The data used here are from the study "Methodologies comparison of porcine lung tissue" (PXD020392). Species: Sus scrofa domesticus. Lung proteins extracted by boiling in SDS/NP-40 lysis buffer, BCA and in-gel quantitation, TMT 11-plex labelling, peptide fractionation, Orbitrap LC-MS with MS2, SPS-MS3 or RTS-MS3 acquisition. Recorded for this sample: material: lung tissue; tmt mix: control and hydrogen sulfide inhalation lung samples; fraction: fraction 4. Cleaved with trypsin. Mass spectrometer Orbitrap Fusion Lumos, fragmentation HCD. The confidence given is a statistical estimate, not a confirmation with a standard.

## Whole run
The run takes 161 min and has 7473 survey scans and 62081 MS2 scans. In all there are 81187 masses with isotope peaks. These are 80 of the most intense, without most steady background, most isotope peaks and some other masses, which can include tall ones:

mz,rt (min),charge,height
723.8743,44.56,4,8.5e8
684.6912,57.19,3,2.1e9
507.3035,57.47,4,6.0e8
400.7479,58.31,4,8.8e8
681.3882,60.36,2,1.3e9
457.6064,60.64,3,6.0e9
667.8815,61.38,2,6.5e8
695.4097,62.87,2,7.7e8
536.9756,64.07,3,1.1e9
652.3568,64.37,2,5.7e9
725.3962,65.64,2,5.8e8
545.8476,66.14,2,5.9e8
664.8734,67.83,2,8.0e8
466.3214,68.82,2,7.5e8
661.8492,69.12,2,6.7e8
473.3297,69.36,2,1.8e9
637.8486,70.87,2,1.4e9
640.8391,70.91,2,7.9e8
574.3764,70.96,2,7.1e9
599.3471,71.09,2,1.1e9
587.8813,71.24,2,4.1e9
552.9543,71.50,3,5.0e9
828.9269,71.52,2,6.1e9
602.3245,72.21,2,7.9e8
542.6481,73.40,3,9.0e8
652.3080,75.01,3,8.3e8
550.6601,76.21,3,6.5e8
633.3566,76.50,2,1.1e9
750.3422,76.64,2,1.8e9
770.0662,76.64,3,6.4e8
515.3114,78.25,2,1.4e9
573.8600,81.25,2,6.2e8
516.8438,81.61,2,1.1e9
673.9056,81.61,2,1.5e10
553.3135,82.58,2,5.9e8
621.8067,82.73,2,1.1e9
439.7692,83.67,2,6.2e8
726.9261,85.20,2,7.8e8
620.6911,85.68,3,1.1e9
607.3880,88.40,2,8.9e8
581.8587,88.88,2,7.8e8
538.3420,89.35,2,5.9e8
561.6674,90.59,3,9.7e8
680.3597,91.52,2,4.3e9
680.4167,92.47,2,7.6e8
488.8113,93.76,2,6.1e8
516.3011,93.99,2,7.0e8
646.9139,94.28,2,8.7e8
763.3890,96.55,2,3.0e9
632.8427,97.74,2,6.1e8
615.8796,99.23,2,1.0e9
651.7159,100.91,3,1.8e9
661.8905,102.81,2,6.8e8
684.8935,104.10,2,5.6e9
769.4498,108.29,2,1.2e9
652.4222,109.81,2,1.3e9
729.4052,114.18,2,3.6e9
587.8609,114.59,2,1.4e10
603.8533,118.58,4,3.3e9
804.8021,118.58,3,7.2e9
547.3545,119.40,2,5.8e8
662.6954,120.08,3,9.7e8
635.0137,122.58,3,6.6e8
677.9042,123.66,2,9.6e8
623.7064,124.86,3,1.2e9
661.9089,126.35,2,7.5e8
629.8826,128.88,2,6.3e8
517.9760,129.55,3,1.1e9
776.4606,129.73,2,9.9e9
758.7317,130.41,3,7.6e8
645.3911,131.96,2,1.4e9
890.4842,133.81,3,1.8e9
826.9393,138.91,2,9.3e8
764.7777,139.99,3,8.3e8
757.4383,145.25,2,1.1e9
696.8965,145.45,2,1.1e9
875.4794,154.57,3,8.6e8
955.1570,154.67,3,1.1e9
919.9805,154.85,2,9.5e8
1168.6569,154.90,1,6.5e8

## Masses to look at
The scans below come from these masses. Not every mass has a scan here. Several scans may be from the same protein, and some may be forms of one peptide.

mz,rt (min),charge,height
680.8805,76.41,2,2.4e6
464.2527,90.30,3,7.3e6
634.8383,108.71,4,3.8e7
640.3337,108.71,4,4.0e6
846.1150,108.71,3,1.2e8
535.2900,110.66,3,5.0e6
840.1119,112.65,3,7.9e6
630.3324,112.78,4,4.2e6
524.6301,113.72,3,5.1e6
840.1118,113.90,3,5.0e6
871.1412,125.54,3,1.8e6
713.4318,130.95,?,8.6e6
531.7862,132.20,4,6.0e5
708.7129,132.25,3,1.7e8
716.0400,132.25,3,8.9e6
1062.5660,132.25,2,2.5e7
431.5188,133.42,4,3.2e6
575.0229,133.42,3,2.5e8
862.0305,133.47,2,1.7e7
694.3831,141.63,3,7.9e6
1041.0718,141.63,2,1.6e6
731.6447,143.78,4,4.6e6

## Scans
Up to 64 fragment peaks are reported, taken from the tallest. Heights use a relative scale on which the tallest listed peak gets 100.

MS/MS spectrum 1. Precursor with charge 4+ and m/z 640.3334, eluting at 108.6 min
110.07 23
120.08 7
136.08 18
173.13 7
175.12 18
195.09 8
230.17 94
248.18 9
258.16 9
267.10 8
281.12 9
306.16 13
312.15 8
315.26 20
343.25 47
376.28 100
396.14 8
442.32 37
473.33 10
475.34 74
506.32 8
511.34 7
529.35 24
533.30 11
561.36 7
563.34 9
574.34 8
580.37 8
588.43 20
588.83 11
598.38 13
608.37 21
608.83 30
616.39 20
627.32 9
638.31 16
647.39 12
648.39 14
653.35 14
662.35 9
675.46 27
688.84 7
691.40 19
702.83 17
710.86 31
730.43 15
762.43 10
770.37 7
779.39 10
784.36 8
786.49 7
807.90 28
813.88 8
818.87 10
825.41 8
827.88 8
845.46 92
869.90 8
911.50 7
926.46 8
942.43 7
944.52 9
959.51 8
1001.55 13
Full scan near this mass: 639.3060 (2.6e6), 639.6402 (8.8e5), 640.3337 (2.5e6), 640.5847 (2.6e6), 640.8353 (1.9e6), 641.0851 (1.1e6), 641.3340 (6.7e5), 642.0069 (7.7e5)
What it could be: {"[TMT6plex]-IVSSNDVGHDEYSTQSLVK[TMT6plex] with a sodium ion in place of a proton (+21.982 Da) (unlocalised)": "90%"}
From: Spectrin beta chain (A0A480V3S5)
What each peak is: 110.07 is imm H | 136.08 is imm Y | 195.09 is internal GH | 230.17 is intact tag | 315.26 is a1+ | 343.25 is b1+ | 376.28 is y1+ | 442.32 is b2+ | 475.34 is y2+ | 511.34 is b3-H2O+ | 529.35 is b3+ | 588.43 is y3+ | 598.38 is b4-H2O+ | 616.39 is b4+ | 627.32 is b10++ | 653.35 is y9++ | 675.46 is y4+ | 702.83 is b11++ | 710.86 is y10++ | 730.43 is b5+ | 779.39 is y11++ | 784.36 is b12++ | 786.49 is y5-NH3+ | 807.90 is y12++ | 818.87 is b13-H2O++ | 827.88 is b13++ | 845.46 is b6+ | 942.43 is b15++ | 944.52 is b7+ | 1001.55 is b8+

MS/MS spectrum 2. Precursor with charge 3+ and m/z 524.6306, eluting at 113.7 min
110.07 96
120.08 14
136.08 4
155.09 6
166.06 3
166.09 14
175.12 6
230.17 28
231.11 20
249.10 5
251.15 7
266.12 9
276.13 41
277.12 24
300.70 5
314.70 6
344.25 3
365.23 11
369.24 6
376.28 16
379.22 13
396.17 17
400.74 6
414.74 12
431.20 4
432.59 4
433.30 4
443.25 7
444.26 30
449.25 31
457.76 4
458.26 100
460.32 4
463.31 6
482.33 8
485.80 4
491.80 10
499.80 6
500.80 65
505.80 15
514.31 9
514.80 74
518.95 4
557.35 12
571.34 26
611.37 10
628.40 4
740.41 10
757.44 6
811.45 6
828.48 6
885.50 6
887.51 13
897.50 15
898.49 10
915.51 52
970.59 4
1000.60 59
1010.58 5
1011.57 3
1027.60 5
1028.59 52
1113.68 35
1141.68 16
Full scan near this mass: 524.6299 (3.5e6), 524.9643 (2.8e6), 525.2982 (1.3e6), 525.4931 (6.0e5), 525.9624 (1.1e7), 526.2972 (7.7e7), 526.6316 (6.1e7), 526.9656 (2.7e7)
What it could be: {"[TMT6plex]-RLEEASLLHQF": "99%"}
From: Spectrin beta chain (A0A480V3S5)
What each peak is: 110.07 is imm H | 120.08 is imm F | 166.09 is y1+ | 230.17 is intact tag | 251.15 is internal LH | 266.12 is internal HQ | 276.13 is y2-H2O+ | 277.12 is y2-NH3+ | 314.70 is b3++ | 379.22 is b4++ | 414.74 is b5++ | 431.20 is y3+ | 449.25 is b6-H2O++ | 458.26 is b6++ | 482.33 is b2-NH3+ | 505.80 is b7-H2O++ | 514.80 is b7++ | 518.95 is precursor-NH3+++ | 571.34 is b8++ | 611.37 is b3-NH3+ | 628.40 is b3+ | 740.41 is b4-NH3+ | 757.44 is b4+ | 811.45 is b5-NH3+ | 828.48 is b5+ | 887.51 is a6+ | 897.50 is b6-H2O+ | 898.49 is b6-NH3+ | 915.51 is b6+ | 1000.60 is a7+ | 1010.58 is b7-H2O+ | 1011.57 is b7-NH3+ | 1028.59 is b7+ | 1113.68 is a8+ | 1141.68 is b8+

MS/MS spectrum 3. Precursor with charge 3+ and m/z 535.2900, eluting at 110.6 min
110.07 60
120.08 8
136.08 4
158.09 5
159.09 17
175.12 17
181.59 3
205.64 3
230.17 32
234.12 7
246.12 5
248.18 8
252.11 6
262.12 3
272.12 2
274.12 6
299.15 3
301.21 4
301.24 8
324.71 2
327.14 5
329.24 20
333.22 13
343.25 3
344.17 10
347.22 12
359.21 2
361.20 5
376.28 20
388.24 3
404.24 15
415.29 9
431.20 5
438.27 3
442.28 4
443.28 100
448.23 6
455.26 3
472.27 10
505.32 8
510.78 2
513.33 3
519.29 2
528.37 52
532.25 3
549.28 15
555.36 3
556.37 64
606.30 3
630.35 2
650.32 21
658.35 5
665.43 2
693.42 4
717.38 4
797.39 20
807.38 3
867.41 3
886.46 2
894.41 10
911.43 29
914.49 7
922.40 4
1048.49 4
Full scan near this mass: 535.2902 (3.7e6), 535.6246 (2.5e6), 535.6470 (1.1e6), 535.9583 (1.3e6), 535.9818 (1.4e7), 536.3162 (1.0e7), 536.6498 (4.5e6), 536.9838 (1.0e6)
What it could be: {"[TMT6plex]-VNIHNFTTSWR": "99%"}
From: Spectrin beta chain (A0A480V3S5)
What each peak is: 110.07 is imm H | 120.08 is imm F | 158.09 is y1-NH3+ | 159.09 is imm W | 175.12 is y1+ | 230.17 is intact tag | 234.12 is internal NF-CO | 246.12 is internal SW-CO | 252.11 is internal HN | 262.12 is internal NF | 274.12 is internal SW | 301.24 is a1+ | 329.24 is b1+ | 344.17 is y2-NH3+ | 347.22 is b4++ | 361.20 is y2+ | 404.24 is b5++ | 415.29 is a2+ | 431.20 is y3-NH3+ | 443.28 is b2+ | 448.23 is y3+ | 519.29 is b7-H2O++ | 528.37 is a3+ | 532.25 is y4-NH3+ | 549.28 is y4+ | 556.37 is b3+ | 650.32 is y5+ | 665.43 is a4+ | 693.42 is b4+ | 797.39 is y6+ | 894.41 is y7-NH3+ | 911.43 is y7+ | 1048.49 is y8+

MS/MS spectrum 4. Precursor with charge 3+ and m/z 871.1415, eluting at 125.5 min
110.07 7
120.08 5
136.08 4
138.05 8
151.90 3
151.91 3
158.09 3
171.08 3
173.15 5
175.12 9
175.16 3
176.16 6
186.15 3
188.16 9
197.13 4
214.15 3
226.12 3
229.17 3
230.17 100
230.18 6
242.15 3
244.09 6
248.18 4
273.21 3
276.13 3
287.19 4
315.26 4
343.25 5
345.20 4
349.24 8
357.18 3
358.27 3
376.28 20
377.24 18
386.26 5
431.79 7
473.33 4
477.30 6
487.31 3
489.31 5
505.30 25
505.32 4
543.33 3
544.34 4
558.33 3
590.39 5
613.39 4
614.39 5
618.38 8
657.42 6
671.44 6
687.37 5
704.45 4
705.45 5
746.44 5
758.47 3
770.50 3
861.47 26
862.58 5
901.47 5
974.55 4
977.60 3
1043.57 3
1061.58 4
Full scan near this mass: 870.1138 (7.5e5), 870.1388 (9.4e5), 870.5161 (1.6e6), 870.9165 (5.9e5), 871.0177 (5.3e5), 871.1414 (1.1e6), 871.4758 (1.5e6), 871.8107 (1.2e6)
What it could be: {"[TMT6plex]-FQIQDISVETEDN[Deamidated]K[TMT6plex]EK[TMT6plex]": "99%"}
From: Spectrin beta chain (A0A480V3S5)
What each peak is: 120.08 is imm F | 230.17 is intact tag | 349.24 is a1+ | 357.18 is internal IQD | 358.27 is y1-H2O+ | 376.28 is y1+ | 377.24 is b1+ | 431.79 is y3++ | 477.30 is a2+ | 487.31 is y2-H2O+ | 489.31 is y4++ | 505.30 is b2+ | 505.32 is y2+ | 590.39 is a3+ | 618.38 is b3+ | 746.44 is b4+ | 861.47 is b5+ | 862.58 is y3+ | 974.55 is b6+ | 977.60 is y4+ | 1043.57 is b7-H2O+ | 1061.58 is b7+

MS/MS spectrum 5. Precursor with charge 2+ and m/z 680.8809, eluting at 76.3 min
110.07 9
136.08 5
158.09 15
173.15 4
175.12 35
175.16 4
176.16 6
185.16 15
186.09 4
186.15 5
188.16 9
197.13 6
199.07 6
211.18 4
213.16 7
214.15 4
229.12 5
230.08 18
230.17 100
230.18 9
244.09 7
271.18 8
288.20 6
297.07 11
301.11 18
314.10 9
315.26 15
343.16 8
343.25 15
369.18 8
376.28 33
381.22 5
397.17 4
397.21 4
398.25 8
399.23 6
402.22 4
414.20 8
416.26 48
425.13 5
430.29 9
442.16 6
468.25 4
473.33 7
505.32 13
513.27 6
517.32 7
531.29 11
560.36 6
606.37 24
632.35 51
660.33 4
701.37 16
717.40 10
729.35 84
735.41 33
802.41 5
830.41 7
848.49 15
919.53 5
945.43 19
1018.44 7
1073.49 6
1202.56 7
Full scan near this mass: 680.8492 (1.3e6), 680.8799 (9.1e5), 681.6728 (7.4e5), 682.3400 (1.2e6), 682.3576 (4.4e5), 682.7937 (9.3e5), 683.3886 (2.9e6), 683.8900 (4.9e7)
What it could be: {"VLDNAIETEK[TMT6plex]": "99%"}
From: Spectrin beta chain (A0A480V3S5)
What each peak is: 185.16 is a2+ | 213.16 is b2+ | 230.17 is intact tag | 376.28 is y1+ | 505.32 is y2+ | 513.27 is b5+ | 606.37 is y3+ | 717.40 is y4-H2O+ | 735.41 is y4+ | 848.49 is y5+ | 919.53 is y6+

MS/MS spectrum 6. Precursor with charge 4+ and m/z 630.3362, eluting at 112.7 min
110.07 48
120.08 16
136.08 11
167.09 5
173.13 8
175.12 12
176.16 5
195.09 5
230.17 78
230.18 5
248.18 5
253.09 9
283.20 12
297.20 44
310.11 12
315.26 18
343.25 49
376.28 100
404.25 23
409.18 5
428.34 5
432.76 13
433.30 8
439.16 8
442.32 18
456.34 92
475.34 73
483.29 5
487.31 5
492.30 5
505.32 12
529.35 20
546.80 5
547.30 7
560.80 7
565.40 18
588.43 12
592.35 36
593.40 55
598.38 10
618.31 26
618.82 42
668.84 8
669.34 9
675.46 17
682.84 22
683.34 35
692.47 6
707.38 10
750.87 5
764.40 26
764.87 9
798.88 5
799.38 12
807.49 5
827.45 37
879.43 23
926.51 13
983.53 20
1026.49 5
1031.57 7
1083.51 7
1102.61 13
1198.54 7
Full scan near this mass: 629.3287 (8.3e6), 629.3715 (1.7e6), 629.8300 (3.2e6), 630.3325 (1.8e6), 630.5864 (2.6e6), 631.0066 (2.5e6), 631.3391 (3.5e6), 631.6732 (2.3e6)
Compared with scan 1, this peptide measures about 39.99 Da lighter. Recurring here: scan 1's b1+, b2+, b3+, y1+, y2+, y3+ and y4+. Shifted by that mass, divided by the ion's charge: that scan's b11++ to 682.84.
What it could be: {"[TMT6plex]-IVSS[Dehydrated]NDVGHDEYSTQSLVK[TMT6plex]": "60%", "[TMT6plex]-IVSSND[Dehydrated]VGHDEYSTQSLVK[TMT6plex]": "25%", "other": "15%"}
Positional isomers that this scan does not fully resolve.
From: Spectrin beta chain (A0A480V3S5)
What each peak is, assuming the first: 110.07 is imm H | 136.08 is imm Y | 167.09 is internal GH-CO | 195.09 is internal GH | 230.17 is intact tag | 253.09 is internal HD | 310.11 is internal GHD | 315.26 is a1+ | 343.25 is b1+ | 376.28 is y1+ | 409.18 is internal DVGH | 439.16 is internal GHDE | 442.32 is b2+ | 475.34 is y2+ | 529.35 is b3+ | 560.80 is b9++ | 588.43 is y3+ | 598.38 is b4+ | 618.31 is b10++ | 675.46 is y4+ | 682.84 is b11++ | 683.34 is b11++ iso1 | 798.88 is b13-H2O++ | 827.45 is b6+ | 926.51 is b7+ | 983.53 is b8+

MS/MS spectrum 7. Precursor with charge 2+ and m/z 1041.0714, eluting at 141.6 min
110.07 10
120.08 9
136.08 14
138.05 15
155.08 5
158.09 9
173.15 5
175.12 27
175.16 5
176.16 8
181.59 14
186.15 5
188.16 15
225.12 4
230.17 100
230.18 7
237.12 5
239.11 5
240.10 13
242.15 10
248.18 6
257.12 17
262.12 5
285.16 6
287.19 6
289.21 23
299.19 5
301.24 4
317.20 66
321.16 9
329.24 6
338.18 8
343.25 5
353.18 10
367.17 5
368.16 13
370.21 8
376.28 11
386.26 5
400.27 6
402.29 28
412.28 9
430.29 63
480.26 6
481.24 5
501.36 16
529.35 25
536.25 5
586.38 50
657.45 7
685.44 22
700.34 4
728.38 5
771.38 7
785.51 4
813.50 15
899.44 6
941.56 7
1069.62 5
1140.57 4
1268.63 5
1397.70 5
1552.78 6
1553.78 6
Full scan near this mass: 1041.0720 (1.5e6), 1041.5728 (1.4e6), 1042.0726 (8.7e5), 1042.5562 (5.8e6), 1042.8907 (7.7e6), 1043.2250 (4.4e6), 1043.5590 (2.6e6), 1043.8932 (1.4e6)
What it could be: {"[TMT6plex]-SLVGVQQQLQAFNTYR": "99%"}
From: Spectrin beta chain (A0A480V3S5)
What each peak is: 120.08 is imm F | 136.08 is imm Y | 158.09 is y1-NH3+ | 175.12 is y1+ | 230.17 is intact tag | 242.15 is internal QL | 257.12 is internal QQ | 262.12 is internal FN | 285.16 is internal GVQ | 289.21 is a1+ | 317.20 is b1+ | 321.16 is y2-NH3+ | 338.18 is y2+ | 370.21 is internal QQL | 402.29 is a2+ | 412.28 is b2-H2O+ | 430.29 is b2+ | 501.36 is a3+ | 529.35 is b3+ | 536.25 is y4-NH3+ | 586.38 is b4+ | 657.45 is a5+ | 685.44 is b5+ | 700.34 is y5+ | 771.38 is y6+ | 785.51 is a6+ | 813.50 is b6+ | 899.44 is y7+ | 941.56 is b7+ | 1069.62 is b8+ | 1140.57 is y9+ | 1268.63 is y10+ | 1552.78 is y13+ | 1553.78 is y13+ iso1

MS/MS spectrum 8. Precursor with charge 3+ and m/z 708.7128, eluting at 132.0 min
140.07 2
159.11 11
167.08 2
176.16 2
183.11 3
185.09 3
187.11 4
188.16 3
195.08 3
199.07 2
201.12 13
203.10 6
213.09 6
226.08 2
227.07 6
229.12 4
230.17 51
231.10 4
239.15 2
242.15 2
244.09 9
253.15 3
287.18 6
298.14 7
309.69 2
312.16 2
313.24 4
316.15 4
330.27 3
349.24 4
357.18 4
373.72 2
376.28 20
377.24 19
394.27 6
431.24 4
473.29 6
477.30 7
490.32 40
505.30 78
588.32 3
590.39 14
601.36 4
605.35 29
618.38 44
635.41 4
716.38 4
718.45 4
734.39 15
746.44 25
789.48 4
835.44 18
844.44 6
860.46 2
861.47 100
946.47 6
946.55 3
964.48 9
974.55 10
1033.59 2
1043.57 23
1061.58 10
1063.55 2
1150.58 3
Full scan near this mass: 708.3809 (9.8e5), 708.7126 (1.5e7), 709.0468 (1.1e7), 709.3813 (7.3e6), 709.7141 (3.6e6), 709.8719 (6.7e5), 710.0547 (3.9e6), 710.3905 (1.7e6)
Relative to scan 4, this peptide measures about 487.29 Da lighter. The peaks in common include that scan's b1+, b2+, b3+, b4+, b5+, b6+, b7+ and y1+. Moved by the same mass: scan 4's y4+ to 490.32 (y2+ here).
What it could be: {"[TMT6plex]-FQIQDISVETEDNK[TMT6plex]": "99%"}
From: Spectrin beta chain (A0A480V3S5)
What each peak is: 159.11 is internal SV-CO | 183.11 is internal IS-H2O | 187.11 is internal SV | 201.12 is internal IS | 203.10 is internal ET-CO | 213.09 is internal ET-H2O | 229.12 is internal DI | 230.17 is intact tag | 231.10 is internal ET | 242.15 is internal QI | 244.09 is internal QD | 298.14 is internal DIS-H2O | 316.15 is internal DIS | 349.24 is a1+ | 357.18 is internal IQD | 376.28 is y1+ | 377.24 is b1+ | 473.29 is y2-NH3+ | 477.30 is a2+ | 490.32 is y2+ | 505.30 is b2+ | 588.32 is y3-NH3+ | 590.39 is a3+ | 601.36 is b3-NH3+ | 605.35 is y3+ | 618.38 is b3+ | 716.38 is y4-H2O+ | 718.45 is a4+ | 734.39 is y4+ | 746.44 is b4+ | 835.44 is y5+ | 844.44 is b5-NH3+ | 861.47 is b5+ | 946.47 is y6-H2O+ | 946.55 is a6+ | 964.48 is y6+ | 974.55 is b6+ | 1033.59 is a7+ | 1043.57 is b7-H2O+ | 1061.58 is b7+ | 1063.55 is y7+ | 1150.58 is y8+

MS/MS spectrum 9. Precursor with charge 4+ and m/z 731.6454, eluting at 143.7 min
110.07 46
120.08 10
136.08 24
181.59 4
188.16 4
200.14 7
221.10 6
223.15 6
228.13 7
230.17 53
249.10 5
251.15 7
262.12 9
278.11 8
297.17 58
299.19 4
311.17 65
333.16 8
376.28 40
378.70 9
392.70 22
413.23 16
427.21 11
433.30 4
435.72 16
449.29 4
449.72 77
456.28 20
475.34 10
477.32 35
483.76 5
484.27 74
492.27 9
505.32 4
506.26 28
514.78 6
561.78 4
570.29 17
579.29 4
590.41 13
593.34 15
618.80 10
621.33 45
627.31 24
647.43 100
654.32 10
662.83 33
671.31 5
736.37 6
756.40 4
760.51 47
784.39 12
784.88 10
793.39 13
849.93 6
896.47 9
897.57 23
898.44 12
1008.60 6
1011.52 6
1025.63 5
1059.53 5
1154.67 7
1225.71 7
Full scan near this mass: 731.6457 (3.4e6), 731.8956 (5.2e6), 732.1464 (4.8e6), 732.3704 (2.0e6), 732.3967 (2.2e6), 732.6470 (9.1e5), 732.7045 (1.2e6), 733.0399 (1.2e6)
What it could be: {"[TMT6plex]-S[Dehydrated]NAHYNLQNAFNLAEQHLGLTK[TMT6plex]": "90%"}
From: Spectrin beta chain (A0A480V3S5)
What each peak is: 110.07 is imm H | 120.08 is imm F | 136.08 is imm Y | 200.14 is internal NL-CO | 223.15 is internal HL-CO | 228.13 is internal NL | 230.17 is intact tag | 251.15 is internal HL | 262.12 is internal FN | 278.11 is internal YN | 299.19 is b1+ | 311.17 is b4++ | 333.16 is internal NAF | 376.28 is y1+ | 392.70 is b5++ | 413.23 is b2+ | 449.29 is y6++ | 449.72 is b6++ | 456.28 is a3+ | 477.32 is y2+ | 484.27 is b3+ | 506.26 is b7++ | 561.78 is b8-NH3++ | 570.29 is b8++ | 590.41 is y3+ | 593.34 is a4+ | 618.80 is b9-NH3++ | 621.33 is b4+ | 627.31 is b9++ | 647.43 is y4+ | 654.32 is b10-NH3++ | 662.83 is b10++ | 736.37 is b11++ | 756.40 is a5+ | 760.51 is y5+ | 784.39 is b5+ | 784.88 is b12-NH3++ | 793.39 is b12++ | 849.93 is b13++ | 897.57 is y6+ | 898.44 is b6+ | 1008.60 is y7-NH3+ | 1011.52 is b7+ | 1025.63 is y7+ | 1154.67 is y8+ | 1225.71 is y9+

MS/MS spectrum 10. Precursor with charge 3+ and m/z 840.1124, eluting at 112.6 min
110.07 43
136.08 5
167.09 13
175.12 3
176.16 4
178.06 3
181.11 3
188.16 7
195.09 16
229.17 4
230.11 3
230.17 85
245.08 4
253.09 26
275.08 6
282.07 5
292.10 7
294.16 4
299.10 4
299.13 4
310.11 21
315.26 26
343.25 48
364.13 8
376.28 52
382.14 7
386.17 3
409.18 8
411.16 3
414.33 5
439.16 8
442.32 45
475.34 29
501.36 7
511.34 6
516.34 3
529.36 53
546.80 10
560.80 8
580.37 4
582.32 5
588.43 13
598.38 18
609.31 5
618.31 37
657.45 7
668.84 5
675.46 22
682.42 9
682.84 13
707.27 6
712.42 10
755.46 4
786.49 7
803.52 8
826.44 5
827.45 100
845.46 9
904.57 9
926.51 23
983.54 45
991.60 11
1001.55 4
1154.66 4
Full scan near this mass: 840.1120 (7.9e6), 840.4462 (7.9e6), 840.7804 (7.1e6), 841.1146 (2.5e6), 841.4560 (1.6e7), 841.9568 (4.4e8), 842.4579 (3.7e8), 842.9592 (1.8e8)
What it could be: no peptide assigned

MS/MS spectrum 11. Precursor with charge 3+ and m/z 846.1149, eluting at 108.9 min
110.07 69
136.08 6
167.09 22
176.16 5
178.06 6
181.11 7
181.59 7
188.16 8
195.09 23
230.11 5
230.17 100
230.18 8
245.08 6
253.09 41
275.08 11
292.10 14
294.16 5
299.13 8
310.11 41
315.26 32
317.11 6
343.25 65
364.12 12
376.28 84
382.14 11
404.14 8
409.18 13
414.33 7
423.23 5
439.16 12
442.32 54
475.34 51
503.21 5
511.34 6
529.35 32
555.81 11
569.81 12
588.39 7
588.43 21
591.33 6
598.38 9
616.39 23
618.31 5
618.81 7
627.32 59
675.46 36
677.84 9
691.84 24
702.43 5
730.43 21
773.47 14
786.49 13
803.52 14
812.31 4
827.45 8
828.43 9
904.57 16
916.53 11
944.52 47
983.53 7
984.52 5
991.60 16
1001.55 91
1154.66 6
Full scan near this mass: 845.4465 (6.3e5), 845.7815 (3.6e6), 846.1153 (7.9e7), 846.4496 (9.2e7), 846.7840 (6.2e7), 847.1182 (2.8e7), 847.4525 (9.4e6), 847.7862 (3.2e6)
Compared with scan 1, the neutral mass is about 21.98 Da lighter. Recurring here: scan 1's b5+, b7+, b8+, b10++, y1+, y2+, y3+ and y4+. Shifted by that mass, divided by the ion's charge: that scan's b11++ to 691.84.
What it could be: {"[TMT6plex]-IVSSNDVGHDEYSTQSLVK[TMT6plex]": "99%"}
From: Spectrin beta chain (A0A480V3S5)
What each peak is: 110.07 is imm H | 136.08 is imm Y | 167.09 is internal GH-CO | 195.09 is internal GH | 230.11 is internal TQ | 230.17 is intact tag | 245.08 is internal DE | 253.09 is internal HD | 294.16 is internal VGH | 310.11 is internal GHD | 315.26 is a1+ | 317.11 is internal SND | 343.25 is b1+ | 364.12 is internal HDE-H2O | 376.28 is y1+ | 382.14 is internal HDE | 404.14 is internal SSND | 409.18 is internal DVGH | 414.33 is a2+ | 439.16 is internal GHDE | 442.32 is b2+ | 475.34 is y2+ | 511.34 is b3-H2O+ | 529.35 is b3+ | 569.81 is b9++ | 588.39 is a4+ | 588.43 is y3+ | 598.38 is b4-H2O+ | 616.39 is b4+ | 618.31 is b10-H2O++ | 618.81 is b10-NH3++ | 627.32 is b10++ | 675.46 is y4+ | 691.84 is b11++ | 702.43 is a5+ | 730.43 is b5+ | 786.49 is y5-NH3+ | 803.52 is y5+ | 827.45 is b6-H2O+ | 828.43 is b6-NH3+ | 904.57 is y6+ | 916.53 is a7+ | 944.52 is b7+ | 983.53 is b8-H2O+ | 984.52 is b8-NH3+ | 991.60 is y7+ | 1001.55 is b8+ | 1154.66 is y8+

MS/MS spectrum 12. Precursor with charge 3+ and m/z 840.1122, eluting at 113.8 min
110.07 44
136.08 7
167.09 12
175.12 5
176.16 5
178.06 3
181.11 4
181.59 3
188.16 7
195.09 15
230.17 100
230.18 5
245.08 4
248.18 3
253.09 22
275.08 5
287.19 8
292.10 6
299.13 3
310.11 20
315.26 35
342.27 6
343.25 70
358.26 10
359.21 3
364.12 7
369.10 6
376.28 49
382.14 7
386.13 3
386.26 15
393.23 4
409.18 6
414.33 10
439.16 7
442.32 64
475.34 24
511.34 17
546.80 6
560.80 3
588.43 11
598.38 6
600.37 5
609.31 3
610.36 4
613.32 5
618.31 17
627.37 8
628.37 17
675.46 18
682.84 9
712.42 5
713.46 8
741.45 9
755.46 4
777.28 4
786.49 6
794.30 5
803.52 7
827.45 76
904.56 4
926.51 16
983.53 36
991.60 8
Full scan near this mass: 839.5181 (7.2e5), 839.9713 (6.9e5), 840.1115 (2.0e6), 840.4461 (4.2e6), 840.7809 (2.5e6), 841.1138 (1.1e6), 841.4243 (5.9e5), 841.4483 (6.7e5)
Relative to scan 11, the neutral mass is about 18.01 Da lighter. Recurring here: scan 11's b2+, y1+, y2+, y3+, y4+, y5+, y6+ and y7+. Moved by the same mass: scan 11's b3+ to 511.34, b4+ to 598.38, b5+ to 712.42, b7+ to 926.51, b8+ to 983.53.
What it could be: {"[TMT6plex]-IVS[Dehydrated]SNDVGHDEYSTQSLVK[TMT6plex]": "80%", "[TMT6plex]-IVSS[Dehydrated]NDVGHDEYSTQSLVK[TMT6plex]": "10%", "other": "10%"}
Positional isomers that this scan does not fully resolve.
From: Spectrin beta chain (A0A480V3S5)
What each peak is, assuming the first: 110.07 is imm H | 136.08 is imm Y | 167.09 is internal GH-CO | 195.09 is internal GH | 230.17 is intact tag | 245.08 is internal DE | 253.09 is internal HD | 310.11 is internal GHD | 315.26 is a1+ | 343.25 is b1+ | 358.26 is y1-H2O+ | 364.12 is internal HDE-H2O | 376.28 is y1+ | 382.14 is internal HDE | 386.13 is internal S[Dehydrated]SND | 409.18 is internal DVGH | 414.33 is a2+ | 439.16 is internal GHDE | 442.32 is b2+ | 475.34 is y2+ | 511.34 is b3+ | 560.80 is b9++ | 588.43 is y3+ | 598.38 is b4+ | 609.31 is b10-H2O++ | 618.31 is b10++ | 675.46 is y4+ | 682.84 is b11++ | 712.42 is b5+ | 786.49 is y5-NH3+ | 803.52 is y5+ | 827.45 is b6+ | 904.56 is y6+ | 926.51 is b7+ | 983.53 is b8+ | 991.60 is y7+

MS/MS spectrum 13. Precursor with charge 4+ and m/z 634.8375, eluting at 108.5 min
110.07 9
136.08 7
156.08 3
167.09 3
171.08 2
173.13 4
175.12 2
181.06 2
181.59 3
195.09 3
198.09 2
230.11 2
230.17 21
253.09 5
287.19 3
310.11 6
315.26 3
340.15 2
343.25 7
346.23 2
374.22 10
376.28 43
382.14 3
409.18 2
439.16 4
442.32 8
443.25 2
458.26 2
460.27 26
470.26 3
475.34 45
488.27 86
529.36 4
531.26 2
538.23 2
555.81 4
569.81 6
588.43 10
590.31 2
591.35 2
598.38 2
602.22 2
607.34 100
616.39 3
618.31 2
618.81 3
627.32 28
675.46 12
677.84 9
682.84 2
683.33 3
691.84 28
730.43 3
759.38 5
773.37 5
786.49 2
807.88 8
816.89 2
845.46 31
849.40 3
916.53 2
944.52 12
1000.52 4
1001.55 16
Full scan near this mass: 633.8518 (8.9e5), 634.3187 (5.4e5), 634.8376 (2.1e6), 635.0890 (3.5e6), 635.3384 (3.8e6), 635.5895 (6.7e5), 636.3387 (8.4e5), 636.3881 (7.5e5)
Same neutral mass as scan 11, at another charge and at about the same time. Shared peaks include scan 11's b8+, b9++, b10++, b11++, y1+, y2+, y3+ and y4+.
What it could be: {"[TMT6plex]-IVSSNDVGHDEYSTQSLVK[TMT6plex]": "99%"}
From: Spectrin beta chain (A0A480V3S5)
What each peak is: 110.07 is imm H | 136.08 is imm Y | 167.09 is internal GH-CO | 195.09 is internal GH | 230.11 is internal TQ | 230.17 is intact tag | 253.09 is internal HD | 310.11 is internal GHD | 315.26 is a1+ | 343.25 is b1+ | 376.28 is y1+ | 382.14 is internal HDE | 409.18 is internal DVGH | 439.16 is internal GHDE | 442.32 is b2+ | 475.34 is y2+ | 529.36 is b3+ | 569.81 is b9++ | 588.43 is y3+ | 598.38 is b4-H2O+ | 616.39 is b4+ | 618.31 is b10-H2O++ | 618.81 is b10-NH3++ | 627.32 is b10++ | 675.46 is y4+ | 682.84 is b11-H2O++ | 683.33 is b11-NH3++ | 691.84 is b11++ | 730.43 is b5+ | 773.37 is b12++ | 786.49 is y5-NH3+ | 807.88 is b13-H2O++ | 816.89 is b13++ | 845.46 is b6+ | 916.53 is a7+ | 944.52 is b7+ | 1001.55 is b8+

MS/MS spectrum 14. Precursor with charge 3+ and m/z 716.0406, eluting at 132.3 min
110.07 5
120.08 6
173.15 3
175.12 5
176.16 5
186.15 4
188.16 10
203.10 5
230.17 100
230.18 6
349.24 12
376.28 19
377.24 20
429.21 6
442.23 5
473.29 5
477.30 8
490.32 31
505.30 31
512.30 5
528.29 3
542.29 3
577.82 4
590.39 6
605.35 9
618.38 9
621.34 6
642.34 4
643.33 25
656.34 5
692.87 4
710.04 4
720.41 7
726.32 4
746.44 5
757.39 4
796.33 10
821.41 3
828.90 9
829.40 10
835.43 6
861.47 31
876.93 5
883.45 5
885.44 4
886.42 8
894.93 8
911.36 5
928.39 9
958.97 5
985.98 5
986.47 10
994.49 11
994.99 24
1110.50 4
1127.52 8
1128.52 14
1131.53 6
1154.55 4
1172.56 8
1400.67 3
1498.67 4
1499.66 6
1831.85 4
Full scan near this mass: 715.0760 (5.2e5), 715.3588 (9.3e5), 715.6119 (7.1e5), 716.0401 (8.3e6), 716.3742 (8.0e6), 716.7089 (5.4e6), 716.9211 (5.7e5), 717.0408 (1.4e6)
Relative to scan 8, the neutral mass is about 21.98 Da heavier. Recurring here: scan 8's b1+, b2+, b3+, b4+, b5+, y1+, y2+ and y3+. Shifted by that mass: scan 8's y8+ to 1172.56.
What it could be: {"[TMT6plex]-FQIQDISVETEDNK[TMT6plex], carrying a sodium ion in place of a proton (+21.982 Da) at an undetermined site": "90%"}
From: Spectrin beta chain (A0A480V3S5)
What each peak is: 120.08 is imm F | 230.17 is intact tag | 349.24 is a1+ | 376.28 is y1+ | 377.24 is b1+ | 429.21 is y5++ | 473.29 is y2-NH3+ | 477.30 is a2+ | 490.32 is y2+ | 505.30 is b2+ | 590.39 is a3+ | 605.35 is y3+ | 618.38 is b3+ | 643.33 is y9++ | 710.04 is precursor-H2O+++ | 746.44 is b4+ | 821.41 is y12++ | 861.47 is b5+ | 876.93 is y13-NH3++ | 885.44 is y13++ | 1154.55 is y8-H2O+ | 1172.56 is y8+ | 1400.67 is y10+

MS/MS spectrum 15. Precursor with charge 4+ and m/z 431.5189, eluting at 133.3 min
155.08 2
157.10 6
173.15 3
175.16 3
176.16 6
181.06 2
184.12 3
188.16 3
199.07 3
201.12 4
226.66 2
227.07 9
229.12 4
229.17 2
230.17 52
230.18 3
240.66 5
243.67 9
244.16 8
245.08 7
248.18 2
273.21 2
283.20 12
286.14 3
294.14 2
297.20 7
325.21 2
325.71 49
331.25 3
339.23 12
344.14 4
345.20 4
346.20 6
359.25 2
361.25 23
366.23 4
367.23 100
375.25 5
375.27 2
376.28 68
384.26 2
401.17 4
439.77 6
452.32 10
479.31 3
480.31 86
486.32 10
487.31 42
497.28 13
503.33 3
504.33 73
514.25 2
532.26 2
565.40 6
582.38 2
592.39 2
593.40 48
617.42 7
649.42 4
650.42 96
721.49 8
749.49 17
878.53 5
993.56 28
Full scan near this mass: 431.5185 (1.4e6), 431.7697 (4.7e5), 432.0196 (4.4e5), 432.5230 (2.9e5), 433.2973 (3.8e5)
What it could be: {"[TMT6plex]-HLLGVEDLLQK[TMT6plex]": "99%"}
From: Spectrin beta chain (A0A480V3S5)
What each peak is: 157.10 is internal GV | 184.12 is b1++ | 201.12 is internal VE-CO | 227.07 is internal ED-H2O | 229.12 is internal VE | 230.17 is intact tag | 240.66 is b2++ | 244.16 is y2-NH3++ | 245.08 is internal ED | 286.14 is internal GVE | 297.20 is b3++ | 325.71 is b4++ | 339.23 is a1+ | 344.14 is internal VED | 359.25 is y1-NH3+ | 367.23 is b1+ | 375.25 is b5++ | 376.28 is y1+ | 401.17 is internal GVED | 439.77 is b6++ | 452.32 is a2+ | 480.31 is b2+ | 486.32 is y2-H2O+ | 487.31 is y2-NH3+ | 497.28 is b7++ | 504.33 is y2+ | 565.40 is a3+ | 593.40 is b3+ | 617.42 is y3+ | 650.42 is b4+ | 721.49 is a5+ | 749.49 is b5+ | 878.53 is b6+ | 993.56 is b7+

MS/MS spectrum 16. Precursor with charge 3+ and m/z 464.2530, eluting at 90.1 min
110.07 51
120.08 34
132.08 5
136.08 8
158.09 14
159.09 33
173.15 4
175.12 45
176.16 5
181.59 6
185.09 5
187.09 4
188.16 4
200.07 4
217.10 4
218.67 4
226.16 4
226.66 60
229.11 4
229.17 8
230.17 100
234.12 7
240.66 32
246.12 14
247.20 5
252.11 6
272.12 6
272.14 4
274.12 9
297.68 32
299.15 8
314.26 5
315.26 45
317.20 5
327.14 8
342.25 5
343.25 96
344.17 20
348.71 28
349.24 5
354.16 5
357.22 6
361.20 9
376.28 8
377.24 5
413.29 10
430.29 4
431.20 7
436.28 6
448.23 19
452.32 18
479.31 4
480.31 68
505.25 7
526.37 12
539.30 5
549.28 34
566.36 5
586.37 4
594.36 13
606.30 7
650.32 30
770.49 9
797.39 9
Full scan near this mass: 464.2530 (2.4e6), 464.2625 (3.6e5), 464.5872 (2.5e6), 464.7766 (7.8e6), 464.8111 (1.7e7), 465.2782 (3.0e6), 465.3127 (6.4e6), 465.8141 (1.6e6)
Relative to scan 3, the neutral mass is about 213.11 Da lighter. Recurring here: that scan's y1+, y2+, y3+, y4+, y5+ and y6+. Moved by the same mass, divided by the ion's charge: that scan's b3+ to 343.25 (b1+ here), b4+ to 480.31 (b2+ here), b4++ to 240.66 (b2++ here), b5++ to 297.68 (b3++ here).
What it could be: {"[TMT6plex]-IHNFTTSWR": "99%"}
From: Spectrin beta chain (A0A480V3S5)
What each peak is: 110.07 is imm H | 120.08 is imm F | 158.09 is y1-NH3+ | 159.09 is imm W | 175.12 is y1+ | 230.17 is intact tag | 240.66 is b2++ | 246.12 is internal SW-CO | 252.11 is internal HN | 274.12 is internal SW | 297.68 is b3++ | 315.26 is a1+ | 343.25 is b1+ | 344.17 is y2-NH3+ | 361.20 is y2+ | 431.20 is y3-NH3+ | 448.23 is y3+ | 452.32 is a2+ | 480.31 is b2+ | 549.28 is y4+ | 566.36 is a3+ | 594.36 is b3+ | 650.32 is y5+ | 797.39 is y6+

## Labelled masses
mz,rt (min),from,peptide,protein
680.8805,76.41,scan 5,VLDNAIETEK[TMT6plex],Spectrin beta chain (A0A480V3S5)
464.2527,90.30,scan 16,[TMT6plex]-IHNFTTSWR,Spectrin beta chain (A0A480V3S5)
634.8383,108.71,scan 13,[TMT6plex]-IVSSNDVGHDEYSTQSLVK[TMT6plex],Spectrin beta chain (A0A480V3S5)
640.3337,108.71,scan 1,"[TMT6plex]-IVSSNDVGHDEYSTQSLVK[TMT6plex], carrying a sodium ion in place of a proton (+21.982 Da) at an undetermined site",Spectrin beta chain (A0A480V3S5)
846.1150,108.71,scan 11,[TMT6plex]-IVSSNDVGHDEYSTQSLVK[TMT6plex],Spectrin beta chain (A0A480V3S5)
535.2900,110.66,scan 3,[TMT6plex]-VNIHNFTTSWR,Spectrin beta chain (A0A480V3S5)
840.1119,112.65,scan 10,unlabelled,-
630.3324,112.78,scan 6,[TMT6plex]-IVSS[Dehydrated]NDVGHDEYSTQSLVK[TMT6plex] (site uncertain),Spectrin beta chain (A0A480V3S5)
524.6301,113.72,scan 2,[TMT6plex]-RLEEASLLHQF,Spectrin beta chain (A0A480V3S5)
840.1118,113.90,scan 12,[TMT6plex]-IVS[Dehydrated]SNDVGHDEYSTQSLVK[TMT6plex] (site uncertain),Spectrin beta chain (A0A480V3S5)
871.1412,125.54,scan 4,[TMT6plex]-FQIQDISVETEDN[Deamidated]K[TMT6plex]EK[TMT6plex],Spectrin beta chain (A0A480V3S5)
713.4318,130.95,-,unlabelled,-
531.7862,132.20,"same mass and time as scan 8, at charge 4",[TMT6plex]-FQIQDISVETEDNK[TMT6plex],Spectrin beta chain (A0A480V3S5)
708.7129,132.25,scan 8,[TMT6plex]-FQIQDISVETEDNK[TMT6plex],Spectrin beta chain (A0A480V3S5)
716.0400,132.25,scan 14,"[TMT6plex]-FQIQDISVETEDNK[TMT6plex] plus a sodium ion in place of a proton (+21.982 Da), site not determined",Spectrin beta chain (A0A480V3S5)
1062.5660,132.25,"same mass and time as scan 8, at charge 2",[TMT6plex]-FQIQDISVETEDNK[TMT6plex],Spectrin beta chain (A0A480V3S5)
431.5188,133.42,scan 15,[TMT6plex]-HLLGVEDLLQK[TMT6plex],Spectrin beta chain (A0A480V3S5)
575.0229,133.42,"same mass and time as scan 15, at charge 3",[TMT6plex]-HLLGVEDLLQK[TMT6plex],Spectrin beta chain (A0A480V3S5)
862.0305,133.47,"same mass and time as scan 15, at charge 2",[TMT6plex]-HLLGVEDLLQK[TMT6plex],Spectrin beta chain (A0A480V3S5)
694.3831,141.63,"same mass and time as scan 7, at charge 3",[TMT6plex]-SLVGVQQQLQAFNTYR,Spectrin beta chain (A0A480V3S5)
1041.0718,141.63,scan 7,[TMT6plex]-SLVGVQQQLQAFNTYR,Spectrin beta chain (A0A480V3S5)
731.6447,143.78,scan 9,[TMT6plex]-S[Dehydrated]NAHYNLQNAFNLAEQHLGLTK[TMT6plex],Spectrin beta chain (A0A480V3S5)

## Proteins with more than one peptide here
- Scans 1, 2, 3, 4, 5, 6, 7, 8, 9, 11, 12, 13, 14, 15 and 16: 10 peptides of Spectrin beta chain (A0A480V3S5). These scans cover residues 144-159, 180-190, 215-236, 280-289, 320-335, 546-556, 726-736 and 753-771 of its 2351 residues.